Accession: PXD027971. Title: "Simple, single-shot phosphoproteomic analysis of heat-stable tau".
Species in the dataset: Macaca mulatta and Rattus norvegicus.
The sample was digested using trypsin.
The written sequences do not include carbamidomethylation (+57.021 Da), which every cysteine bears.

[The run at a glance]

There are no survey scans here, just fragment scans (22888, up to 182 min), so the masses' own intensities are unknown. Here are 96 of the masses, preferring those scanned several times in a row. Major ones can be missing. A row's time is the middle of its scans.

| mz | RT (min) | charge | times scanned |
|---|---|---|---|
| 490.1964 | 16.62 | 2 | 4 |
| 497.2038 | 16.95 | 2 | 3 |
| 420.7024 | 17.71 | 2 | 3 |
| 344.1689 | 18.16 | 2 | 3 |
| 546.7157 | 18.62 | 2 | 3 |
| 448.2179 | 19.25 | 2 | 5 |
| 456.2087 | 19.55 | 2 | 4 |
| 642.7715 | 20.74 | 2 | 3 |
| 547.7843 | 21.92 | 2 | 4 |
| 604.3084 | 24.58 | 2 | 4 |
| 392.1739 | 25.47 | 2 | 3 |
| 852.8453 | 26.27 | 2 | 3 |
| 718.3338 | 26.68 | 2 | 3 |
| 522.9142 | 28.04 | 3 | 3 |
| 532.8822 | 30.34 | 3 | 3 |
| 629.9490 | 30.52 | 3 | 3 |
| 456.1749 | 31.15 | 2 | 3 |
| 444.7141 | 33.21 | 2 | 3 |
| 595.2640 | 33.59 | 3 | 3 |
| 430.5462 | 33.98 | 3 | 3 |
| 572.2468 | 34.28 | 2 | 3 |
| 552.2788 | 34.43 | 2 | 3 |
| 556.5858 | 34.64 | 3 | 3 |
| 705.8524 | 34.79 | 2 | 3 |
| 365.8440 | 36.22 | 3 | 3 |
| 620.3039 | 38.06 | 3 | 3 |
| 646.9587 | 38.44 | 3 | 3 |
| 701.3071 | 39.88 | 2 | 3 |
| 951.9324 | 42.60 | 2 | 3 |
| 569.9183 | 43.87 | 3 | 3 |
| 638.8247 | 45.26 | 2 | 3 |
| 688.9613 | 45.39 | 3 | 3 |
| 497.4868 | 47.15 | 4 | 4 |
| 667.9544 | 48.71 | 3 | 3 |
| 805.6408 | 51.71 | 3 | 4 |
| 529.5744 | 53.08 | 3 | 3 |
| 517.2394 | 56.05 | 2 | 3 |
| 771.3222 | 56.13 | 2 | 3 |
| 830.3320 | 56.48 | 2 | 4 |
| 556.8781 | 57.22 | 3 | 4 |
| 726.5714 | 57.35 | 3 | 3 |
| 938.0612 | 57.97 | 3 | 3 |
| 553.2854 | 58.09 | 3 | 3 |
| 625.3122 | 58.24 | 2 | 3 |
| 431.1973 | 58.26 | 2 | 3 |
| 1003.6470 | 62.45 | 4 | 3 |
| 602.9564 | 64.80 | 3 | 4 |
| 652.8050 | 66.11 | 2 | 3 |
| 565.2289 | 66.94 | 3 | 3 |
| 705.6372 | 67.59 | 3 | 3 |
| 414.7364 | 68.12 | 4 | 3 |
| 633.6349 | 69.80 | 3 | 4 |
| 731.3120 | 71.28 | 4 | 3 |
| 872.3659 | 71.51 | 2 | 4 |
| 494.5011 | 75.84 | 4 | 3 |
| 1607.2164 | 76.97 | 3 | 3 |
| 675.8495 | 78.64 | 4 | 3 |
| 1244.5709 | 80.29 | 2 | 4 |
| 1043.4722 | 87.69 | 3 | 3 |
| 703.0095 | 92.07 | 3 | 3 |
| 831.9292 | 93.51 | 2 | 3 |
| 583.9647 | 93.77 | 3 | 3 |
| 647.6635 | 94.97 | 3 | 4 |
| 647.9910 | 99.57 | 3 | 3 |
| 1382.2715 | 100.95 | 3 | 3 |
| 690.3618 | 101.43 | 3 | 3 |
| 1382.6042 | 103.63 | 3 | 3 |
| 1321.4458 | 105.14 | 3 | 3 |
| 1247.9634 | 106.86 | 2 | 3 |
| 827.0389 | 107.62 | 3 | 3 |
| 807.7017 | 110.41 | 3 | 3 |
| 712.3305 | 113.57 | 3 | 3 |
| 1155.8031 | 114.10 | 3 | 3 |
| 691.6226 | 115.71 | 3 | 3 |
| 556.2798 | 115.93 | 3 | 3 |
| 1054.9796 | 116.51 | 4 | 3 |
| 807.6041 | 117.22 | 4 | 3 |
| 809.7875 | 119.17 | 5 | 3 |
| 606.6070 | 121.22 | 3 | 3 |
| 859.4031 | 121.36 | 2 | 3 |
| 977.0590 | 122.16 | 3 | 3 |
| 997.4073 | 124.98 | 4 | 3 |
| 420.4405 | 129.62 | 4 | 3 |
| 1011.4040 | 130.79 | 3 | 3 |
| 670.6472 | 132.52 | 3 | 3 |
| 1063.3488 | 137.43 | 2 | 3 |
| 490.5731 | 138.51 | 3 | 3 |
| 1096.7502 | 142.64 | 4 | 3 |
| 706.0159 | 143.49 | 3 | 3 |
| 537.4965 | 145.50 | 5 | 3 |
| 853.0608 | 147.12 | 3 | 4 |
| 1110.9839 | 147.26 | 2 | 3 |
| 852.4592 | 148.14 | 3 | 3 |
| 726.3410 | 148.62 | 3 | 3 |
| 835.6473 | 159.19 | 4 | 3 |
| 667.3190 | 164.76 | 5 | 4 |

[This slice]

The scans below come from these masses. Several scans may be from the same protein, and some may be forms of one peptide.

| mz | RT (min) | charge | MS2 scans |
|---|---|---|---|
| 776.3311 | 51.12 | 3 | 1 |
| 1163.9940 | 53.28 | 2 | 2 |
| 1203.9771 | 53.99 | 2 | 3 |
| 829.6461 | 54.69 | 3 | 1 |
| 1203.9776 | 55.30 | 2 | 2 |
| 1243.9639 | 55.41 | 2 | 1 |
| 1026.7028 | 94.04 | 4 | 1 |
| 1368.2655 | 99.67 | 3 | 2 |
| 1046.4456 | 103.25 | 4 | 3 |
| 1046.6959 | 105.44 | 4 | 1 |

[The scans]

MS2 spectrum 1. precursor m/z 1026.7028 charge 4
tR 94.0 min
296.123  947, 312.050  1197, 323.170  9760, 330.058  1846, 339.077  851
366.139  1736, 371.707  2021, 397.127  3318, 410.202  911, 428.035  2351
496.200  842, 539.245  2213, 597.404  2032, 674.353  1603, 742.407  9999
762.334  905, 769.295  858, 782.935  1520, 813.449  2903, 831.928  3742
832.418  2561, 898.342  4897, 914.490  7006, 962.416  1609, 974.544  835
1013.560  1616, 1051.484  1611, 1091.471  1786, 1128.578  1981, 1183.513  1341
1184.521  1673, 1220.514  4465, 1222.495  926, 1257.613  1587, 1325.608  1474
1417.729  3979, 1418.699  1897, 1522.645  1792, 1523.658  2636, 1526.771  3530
Annotated peaks: 742.407 is y6+, 371.707 is y6++, 813.449 is y7+ +A, 914.490 is y8+ +T, 1013.560 is y9+ +V, 1128.578 is y10+ +D, 1257.613 is y11+ +E, 1526.771 is y14+ +PTA, 539.245 is b5+, 1091.471 is b11+, 1325.608 is y25-NH3++, 296.123 is b3-H2O+, 323.170 is internal PPQ, 410.202 is internal SPPQ, 496.200 is internal PPADD
Assignment: ESPPQPPADDGSEEPGSETSDAKST[Phospho]PTAEDVTAPLVEER picked at isotope +1 (15%); alternatively ESPPQPPADDGSEEPGSETS[Phospho]DAKSTPTAEDVTAPLVEER picked at isotope +1 (10%); alternatively ESPPQPPADDGS[Phospho]EEPGSETSDAKSTPTAEDVTAPLVEER picked at isotope +1 (10%); alternatively ESPPQPPADDGSEEPGS[Phospho]ETSDAKSTPTAEDVTAPLVEER picked at isotope +1 (10%); alternatively anything else (55%)
Source protein: Microtubule-associated protein tau (Mapt, P19332, Rattus norvegicus), if the peptide is right

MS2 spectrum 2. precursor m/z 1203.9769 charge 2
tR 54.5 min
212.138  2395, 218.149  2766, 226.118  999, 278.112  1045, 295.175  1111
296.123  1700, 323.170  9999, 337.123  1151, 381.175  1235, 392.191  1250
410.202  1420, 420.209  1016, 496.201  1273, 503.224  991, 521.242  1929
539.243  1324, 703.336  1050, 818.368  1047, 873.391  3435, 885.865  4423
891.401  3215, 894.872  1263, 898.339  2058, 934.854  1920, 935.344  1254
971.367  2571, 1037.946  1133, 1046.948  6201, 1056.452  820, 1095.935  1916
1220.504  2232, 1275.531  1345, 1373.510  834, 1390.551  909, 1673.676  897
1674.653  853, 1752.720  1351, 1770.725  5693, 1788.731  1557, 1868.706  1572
Annotated peaks: 218.149 is y2+ +AK, 420.209 is y4+ +SD, 971.367 is y9+, 1373.510 is y13+, 1868.706 is y18+, 934.854 is y18++, 1095.935 is y21++ +PPQ, 539.243 is b5+, 873.391 is y9-H3PO4+, 1275.531 is y13-H3PO4+, 1390.551 is y14-H3PO4+, 1673.676 is y17-H3PO4+, 1770.725 is y18-H3PO4+, 885.865 is y18-H3PO4++, 1046.948 is y21-H3PO4++, 296.123 is b3-H2O+, 226.118 is internal PQ, 323.170 is internal PPQ, 381.175 is internal PPAD, 410.202 is internal SPPQ, 496.201 is internal PPADD
Assignment: ESPPQPPADDGSEEPGS[Phospho]ETSDAK (50%); alternatively ESPPQPPADDGSEEPGSET[Phospho]SDAK (35%); alternatively anything else (15%)
Source protein: Microtubule-associated protein tau (Mapt, P19332, Rattus norvegicus)

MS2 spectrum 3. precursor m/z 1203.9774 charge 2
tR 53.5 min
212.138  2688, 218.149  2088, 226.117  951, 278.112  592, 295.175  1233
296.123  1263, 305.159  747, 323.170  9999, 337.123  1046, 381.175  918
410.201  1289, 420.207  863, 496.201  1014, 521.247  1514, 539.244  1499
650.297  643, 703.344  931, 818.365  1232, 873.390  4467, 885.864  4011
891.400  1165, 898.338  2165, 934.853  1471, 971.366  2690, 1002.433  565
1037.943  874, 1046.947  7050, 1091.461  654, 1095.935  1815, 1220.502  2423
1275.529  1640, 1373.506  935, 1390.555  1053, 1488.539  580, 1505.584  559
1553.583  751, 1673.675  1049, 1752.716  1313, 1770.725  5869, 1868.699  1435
Annotated peaks: 218.149 is y2+ +AK, 420.207 is y4+ +SD, 650.297 is y6+ +ET, 971.366 is y9+ +PGS[Phospho], 1373.506 is y13+, 1488.539 is y14+ +D, 1868.699 is y18+, 934.853 is y18++, 1095.935 is y21++ +PPQ, 539.244 is b5+, 1091.461 is b11+, 873.390 is y9-H3PO4+, 1002.433 is y10-H3PO4+, 1275.529 is y13-H3PO4+, 1390.555 is y14-H3PO4+, 1505.584 is y15-H3PO4+, 1673.675 is y17-H3PO4+, 1770.725 is y18-H3PO4+, 885.864 is y18-H3PO4++, 1046.947 is y21-H3PO4++, 296.123 is b3-H2O+, 226.117 is internal PQ, 323.170 is internal PPQ, 381.175 is internal PPAD, 410.201 is internal SPPQ, 496.201 is internal PPADD
Assignment: ESPPQPPADDGSEEPGS[Phospho]ETSDAK (98%)
Source protein: Microtubule-associated protein tau (Mapt, P19332, Rattus norvegicus)

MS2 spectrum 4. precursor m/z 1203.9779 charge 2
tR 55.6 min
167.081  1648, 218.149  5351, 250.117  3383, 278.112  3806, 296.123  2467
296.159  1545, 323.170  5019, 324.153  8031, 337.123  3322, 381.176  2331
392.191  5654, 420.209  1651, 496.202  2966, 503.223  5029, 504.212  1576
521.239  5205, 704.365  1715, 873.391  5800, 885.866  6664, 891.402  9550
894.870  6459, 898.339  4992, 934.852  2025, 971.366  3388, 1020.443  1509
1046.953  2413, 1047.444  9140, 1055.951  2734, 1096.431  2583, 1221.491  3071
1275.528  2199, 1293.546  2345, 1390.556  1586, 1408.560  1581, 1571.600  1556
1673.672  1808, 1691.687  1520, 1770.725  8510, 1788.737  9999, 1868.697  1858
Annotated peaks: 218.149 is y2+ +AK, 420.209 is y4+ +SD, 891.402 is y9+, 1020.443 is y10+ +E, 1868.697 is y18+, 934.852 is y18++, 873.391 is y9-H2O+, 1275.528 is y13-H3PO4+, 1390.556 is y14-H3PO4+, 1673.672 is y17-H3PO4+, 1770.725 is y18-H3PO4+, 885.866 is y18-H3PO4++, 1046.953 is y21-H3PO4++, 296.123 is b3-H2O+, 323.170 is internal PPQ, 381.176 is internal PPAD, 496.202 is internal PPADD
Assignment: ESPPQPPADDGS[Phospho]EEPGSETSDAK (35%); alternatively ES[Phospho]PPQPPADDGSEEPGSETSDAK (35%); alternatively ESPPQPPADDGSEEPGS[Phospho]ETSDAK (10%); alternatively ESPPQPPADDGSEEPGSET[Phospho]SDAK (5%)
Source protein: Microtubule-associated protein tau (Mapt, P19332, Rattus norvegicus)

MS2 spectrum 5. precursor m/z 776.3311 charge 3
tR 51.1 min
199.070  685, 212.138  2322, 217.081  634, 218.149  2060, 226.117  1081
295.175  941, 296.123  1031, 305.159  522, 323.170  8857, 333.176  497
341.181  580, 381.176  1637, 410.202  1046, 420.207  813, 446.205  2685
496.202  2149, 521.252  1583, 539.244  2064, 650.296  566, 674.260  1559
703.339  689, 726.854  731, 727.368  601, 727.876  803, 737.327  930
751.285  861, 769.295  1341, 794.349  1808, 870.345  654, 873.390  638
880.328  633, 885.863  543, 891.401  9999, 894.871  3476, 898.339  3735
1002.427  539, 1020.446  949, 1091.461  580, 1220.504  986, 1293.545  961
Compared with scan 3, the neutral mass is about 79.97 Da lighter. Recurring here: that scan's b5+, b11+, y2+, y4+ and y6+. Moved by the same mass, divided by the ion's charge: that scan's y9+ to 891.401, y13+ to 1293.545, y18++ to 894.871.
Annotated peaks: 218.149 is y2+ +AK, 333.176 is y3+ +D, 420.207 is y4+ +S, 521.252 is y5+ +T, 650.296 is y6+ +E, 737.327 is y7+ +S, 794.349 is y8+ +G, 891.401 is y9+ +P, 446.205 is y9++, 1020.446 is y10+ +E, 1293.545 is y13+ +GSE, 894.871 is y18++, 217.081 is b2+ +ES, 539.244 is b5+ +PPQ, 1091.461 is b11+, 873.390 is y9-H2O+, 1002.427 is y10-H2O+, 885.863 is y18-H2O++, 199.070 is b2-H2O+, 296.123 is b3-H2O+, 226.117 is internal PQ, 323.170 is internal PPQ, 381.176 is internal PPAD, 410.202 is internal SPPQ, 496.202 is internal PPADD
Assignment: ESPPQPPADDGSEEPGSETSDAK (99%)
Source protein: Microtubule-associated protein tau (Mapt, P19332, Rattus norvegicus)

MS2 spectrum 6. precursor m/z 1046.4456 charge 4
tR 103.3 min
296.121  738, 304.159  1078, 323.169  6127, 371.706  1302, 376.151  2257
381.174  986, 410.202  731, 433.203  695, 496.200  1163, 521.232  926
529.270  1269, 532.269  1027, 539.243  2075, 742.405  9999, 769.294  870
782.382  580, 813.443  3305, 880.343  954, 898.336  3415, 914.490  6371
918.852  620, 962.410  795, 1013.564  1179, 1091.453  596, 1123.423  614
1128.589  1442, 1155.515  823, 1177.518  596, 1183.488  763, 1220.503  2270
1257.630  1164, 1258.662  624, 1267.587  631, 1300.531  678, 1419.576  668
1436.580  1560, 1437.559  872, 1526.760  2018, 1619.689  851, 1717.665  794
Annotated peaks: 304.159 is y2+ +ER, 433.203 is y3+ +E, 532.269 is y4+ +V, 742.405 is y6+ +PL, 371.706 is y6++, 813.443 is y7+ +A, 914.490 is y8+ +T, 1013.564 is y9+ +V, 1128.589 is y10+ +D, 1257.630 is y11+ +E, 1526.760 is y14+ +PTA, 539.243 is b5+, 1091.453 is b11+, 1436.580 is b14+ +SEE, 296.121 is b3-H2O+, 521.232 is b5-H2O+, 323.169 is internal PPQ, 381.174 is internal PPAD, 410.202 is internal SPPQ, 496.200 is internal PPADD
Assignment: ESPPQPPADDGSEEPGS[Phospho]ETSDAKST[Phospho]PTAEDVTAPLVEER (15%); alternatively ESPPQPPADDGSEEPGSETS[Phospho]DAKST[Phospho]PTAEDVTAPLVEER (15%); alternatively ESPPQPPADDGSEEPGSETSDAKS[Phospho]T[Phospho]PTAEDVTAPLVEER (10%); alternatively ESPPQPPADDGSEEPGS[Phospho]ETSDAKS[Phospho]TPTAEDVTAPLVEER (10%); alternatively anything else (50%)
Source protein: Microtubule-associated protein tau (Mapt, P19332, Rattus norvegicus), if the peptide is right

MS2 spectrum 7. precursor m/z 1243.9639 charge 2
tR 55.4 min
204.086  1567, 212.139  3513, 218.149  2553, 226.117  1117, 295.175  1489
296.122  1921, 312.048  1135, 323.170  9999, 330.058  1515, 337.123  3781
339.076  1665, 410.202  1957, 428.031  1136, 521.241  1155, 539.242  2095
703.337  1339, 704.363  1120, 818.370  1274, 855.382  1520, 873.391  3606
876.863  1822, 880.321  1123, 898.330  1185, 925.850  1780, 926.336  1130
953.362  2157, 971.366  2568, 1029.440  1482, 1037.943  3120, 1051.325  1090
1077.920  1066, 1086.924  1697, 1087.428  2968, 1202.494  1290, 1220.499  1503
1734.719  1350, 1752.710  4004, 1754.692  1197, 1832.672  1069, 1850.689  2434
Annotated peaks: 218.149 is y2+ +AK, 971.366 is y9+, 539.242 is b5+, 873.391 is y9-H3PO4+, 953.362 is y9-H2O+, 1850.689 is y18-H3PO4+, 925.850 is y18-H3PO4++, 1086.924 is y21-H3PO4++, 296.122 is b3-H2O+, 521.241 is b5-H2O+, 323.170 is internal PPQ, 410.202 is internal SPPQ, 1087.428 is y21-H3PO4++ M+1
Assignment: ESPPQPPADDGS[Phospho]EEPGSETS[Phospho]DAK (35%); alternatively ESPPQPPADDGS[Phospho]EEPGSET[Phospho]SDAK (15%); alternatively ESPPQPPADDGS[Phospho]EEPGS[Phospho]ETSDAK (10%); alternatively anything else (40%)
Source protein: Microtubule-associated protein tau (Mapt, P19332, Rattus norvegicus), if the peptide is right

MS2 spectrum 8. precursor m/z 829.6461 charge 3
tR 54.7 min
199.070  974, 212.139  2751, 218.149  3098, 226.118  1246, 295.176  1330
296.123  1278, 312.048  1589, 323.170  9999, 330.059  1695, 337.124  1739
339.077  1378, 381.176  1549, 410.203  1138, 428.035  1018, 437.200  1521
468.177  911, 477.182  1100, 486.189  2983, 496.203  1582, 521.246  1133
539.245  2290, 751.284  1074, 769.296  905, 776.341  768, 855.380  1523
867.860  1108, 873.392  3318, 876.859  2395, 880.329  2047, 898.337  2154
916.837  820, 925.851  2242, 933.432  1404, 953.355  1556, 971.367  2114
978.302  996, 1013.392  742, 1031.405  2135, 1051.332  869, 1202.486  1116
Annotated peaks: 218.149 is y2+ +AK, 971.367 is y9+, 486.189 is y9++, 539.245 is b5+, 776.341 is y8-H3PO4+, 873.392 is y9-H3PO4+, 953.355 is y9-H2O+, 437.200 is y9-H3PO4++, 477.182 is y9-H2O++, 925.851 is y18-H3PO4++, 199.070 is b2-H2O+, 296.123 is b3-H2O+, 521.246 is b5-H2O+, 323.170 is internal PPQ, 381.176 is internal PPAD, 410.203 is internal SPPQ, 496.203 is internal PPADD
Assignment: ESPPQPPADDGS[Phospho]EEPGSETS[Phospho]DAK (25%); alternatively ESPPQPPADDGS[Phospho]EEPGS[Phospho]ETSDAK (15%); alternatively ESPPQPPADDGS[Phospho]EEPGSET[Phospho]SDAK (10%); alternatively anything else (50%)
Source protein: Microtubule-associated protein tau (Mapt, P19332, Rattus norvegicus), if the peptide is right

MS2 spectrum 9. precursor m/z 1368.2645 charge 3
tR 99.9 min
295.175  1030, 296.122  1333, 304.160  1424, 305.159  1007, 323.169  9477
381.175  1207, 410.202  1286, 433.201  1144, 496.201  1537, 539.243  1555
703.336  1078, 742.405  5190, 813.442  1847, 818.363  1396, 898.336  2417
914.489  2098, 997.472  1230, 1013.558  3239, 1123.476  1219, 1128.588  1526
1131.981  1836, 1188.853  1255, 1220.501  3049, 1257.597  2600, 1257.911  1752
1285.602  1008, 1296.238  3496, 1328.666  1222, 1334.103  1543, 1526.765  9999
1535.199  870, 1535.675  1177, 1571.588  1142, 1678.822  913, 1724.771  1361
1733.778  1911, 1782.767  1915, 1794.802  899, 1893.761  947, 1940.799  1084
Compared with scan 5, this peptide measures about 1775.80 Da heavier. Recurring here: scan 5's b5+. Moved by the same mass, divided by the ion's charge: that scan's y9++ to 1334.103 (y25++ here), y18++ to 1782.767 (y34++ here).
Annotated peaks: 304.160 is y2+ +ER, 433.201 is y3+ +E, 742.405 is y6+ +PLV, 813.442 is y7+ +A, 914.489 is y8+ +T, 1013.558 is y9+ +V, 1128.588 is y10+ +D, 1328.666 is y12+ +AE, 1526.765 is y14+ +PT, 1794.802 is y16+ +ST[Phospho], 997.472 is y18++ +AK, 1334.103 is y25++, 1782.767 is y34++, 1296.238 is y37+++ +PPQ, 539.243 is b5+, 1733.778 is y34-H3PO4++, 296.122 is b3-H2O+, 323.169 is internal PPQ, 381.175 is internal PPAD, 410.202 is internal SPPQ, 496.201 is internal PPADD
Assignment: ESPPQPPADDGSEEPGSETSDAKST[Phospho]PTAEDVTAPLVEER (55%); alternatively ESPPQPPADDGSEEPGSETSDAKS[Phospho]TPTAEDVTAPLVEER (30%); alternatively anything else (15%)
Source protein: Microtubule-associated protein tau (Mapt, P19332, Rattus norvegicus)

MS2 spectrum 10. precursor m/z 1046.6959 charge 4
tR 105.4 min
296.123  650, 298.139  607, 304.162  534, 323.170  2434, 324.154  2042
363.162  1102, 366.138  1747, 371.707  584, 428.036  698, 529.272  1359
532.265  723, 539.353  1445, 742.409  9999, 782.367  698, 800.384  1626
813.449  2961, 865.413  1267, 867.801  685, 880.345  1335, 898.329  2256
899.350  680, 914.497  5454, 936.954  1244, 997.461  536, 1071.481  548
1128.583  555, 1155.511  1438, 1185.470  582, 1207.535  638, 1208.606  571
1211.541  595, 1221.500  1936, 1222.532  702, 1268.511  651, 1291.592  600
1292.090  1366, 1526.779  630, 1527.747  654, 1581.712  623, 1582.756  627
Annotated peaks: 304.162 is y2+ +ER, 532.265 is y4+ +VE, 742.409 is y6+ +PL, 371.707 is y6++, 813.449 is y7+ +A, 914.497 is y8+ +T, 1128.583 is y10+ +DV, 1526.779 is y14+, 997.461 is y18++, 296.123 is b3-H3PO4+, 323.170 is internal PPQ
Assignment: ES[Phospho]PPQPPADDGSEEPGSETSDAKST[Phospho]PTAEDVTAPLVEER picked at isotope +1 (15%); alternatively ES[Phospho]PPQPPADDGSEEPGSETSDAKS[Phospho]TPTAEDVTAPLVEER picked at isotope +1 (10%); alternatively anything else (75%)
Source protein: Microtubule-associated protein tau (Mapt, P19332, Rattus norvegicus), if the peptide is right

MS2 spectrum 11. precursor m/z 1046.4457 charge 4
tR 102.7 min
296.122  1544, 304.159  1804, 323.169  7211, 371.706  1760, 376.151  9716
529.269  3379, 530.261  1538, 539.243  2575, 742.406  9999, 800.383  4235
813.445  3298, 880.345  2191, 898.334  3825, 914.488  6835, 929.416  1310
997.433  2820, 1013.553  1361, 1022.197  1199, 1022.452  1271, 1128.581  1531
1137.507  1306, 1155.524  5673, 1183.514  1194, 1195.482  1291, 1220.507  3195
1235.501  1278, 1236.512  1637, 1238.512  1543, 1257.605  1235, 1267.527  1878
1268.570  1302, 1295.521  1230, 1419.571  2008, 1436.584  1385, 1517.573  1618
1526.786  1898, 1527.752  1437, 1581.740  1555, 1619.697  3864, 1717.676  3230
Annotated peaks: -
Assignment: unassigned

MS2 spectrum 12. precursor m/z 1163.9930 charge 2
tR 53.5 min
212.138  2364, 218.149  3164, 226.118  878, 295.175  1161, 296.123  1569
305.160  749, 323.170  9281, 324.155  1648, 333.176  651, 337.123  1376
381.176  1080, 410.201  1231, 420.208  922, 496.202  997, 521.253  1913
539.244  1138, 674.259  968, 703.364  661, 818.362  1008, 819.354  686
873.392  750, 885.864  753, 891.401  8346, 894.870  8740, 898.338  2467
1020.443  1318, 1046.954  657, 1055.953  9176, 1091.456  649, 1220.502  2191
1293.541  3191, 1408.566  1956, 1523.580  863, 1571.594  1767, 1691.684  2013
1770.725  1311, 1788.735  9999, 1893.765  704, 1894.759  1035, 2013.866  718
Same neutral mass as scan 5, in a different charge state, but 2 min later. The peaks in common include scan 5's y2+, y3+, y4+, y5+, y9+, y10+, y13+ and y18++.
Annotated peaks: 218.149 is y2+ +AK, 333.176 is y3+ +D, 420.208 is y4+ +S, 521.253 is y5+ +T, 891.401 is y9+, 1020.443 is y10+ +E, 1293.541 is y13+ +GSE, 1408.566 is y14+ +D, 1523.580 is y15+ +D, 1691.684 is y17+ +PA, 1788.735 is y18+ +P, 894.870 is y18++, 1055.953 is y21++ +PPQ, 539.244 is b5+, 1091.456 is b11+, 873.392 is y9-H2O+, 1770.725 is y18-H2O+, 885.864 is y18-H2O++, 1046.954 is y21-H2O++, 296.123 is b3-H2O+, 226.118 is internal PQ, 323.170 is internal PPQ, 381.176 is internal PPAD, 410.201 is internal SPPQ, 496.202 is internal PPADD
Assignment: ESPPQPPADDGSEEPGSETSDAK (99%)
Source protein: Microtubule-associated protein tau (Mapt, P19332, Rattus norvegicus)

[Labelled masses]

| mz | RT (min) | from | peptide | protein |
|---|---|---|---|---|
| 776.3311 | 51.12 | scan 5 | ESPPQPPADDGSEEPGSETSDAK | Mapt |
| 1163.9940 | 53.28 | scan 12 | ESPPQPPADDGSEEPGSETSDAK | Mapt |
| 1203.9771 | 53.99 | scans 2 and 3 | ESPPQPPADDGSEEPGS[Phospho]ETSDAK | Mapt |
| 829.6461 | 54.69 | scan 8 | ESPPQPPADDGS[Phospho]EEPGSETS[Phospho]DAK (only a guess) | Mapt, if the peptide is right |
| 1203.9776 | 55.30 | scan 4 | ESPPQPPADDGS[Phospho]EEPGSETSDAK (site uncertain) | Mapt |
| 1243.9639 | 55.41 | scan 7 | ESPPQPPADDGS[Phospho]EEPGSETS[Phospho]DAK (only a guess) | Mapt, if the peptide is right |
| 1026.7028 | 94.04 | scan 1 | ESPPQPPADDGSEEPGSETSDAKST[Phospho]PTAEDVTAPLVEER picked at isotope +1 (only a guess) | Mapt, if the peptide is right |
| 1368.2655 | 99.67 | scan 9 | ESPPQPPADDGSEEPGSETSDAKST[Phospho]PTAEDVTAPLVEER (site uncertain) | Mapt |
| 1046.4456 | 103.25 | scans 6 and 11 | ESPPQPPADDGSEEPGS[Phospho]ETSDAKST[Phospho]PTAEDVTAPLVEER (only a guess) | Mapt, if the peptide is right |
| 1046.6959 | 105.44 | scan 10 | ES[Phospho]PPQPPADDGSEEPGSETSDAKST[Phospho]PTAEDVTAPLVEER picked at isotope +1 (only a guess) | Mapt, if the peptide is right |

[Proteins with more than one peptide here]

- Scans 2, 3, 4, 5, 9 and 12: 2 peptides of Microtubule-associated protein tau (Mapt, P19332, Rattus norvegicus). These scans cover residues 34-72 of its 752 residues. Scans 1, 6, 7, 8 and 10 may belong here too.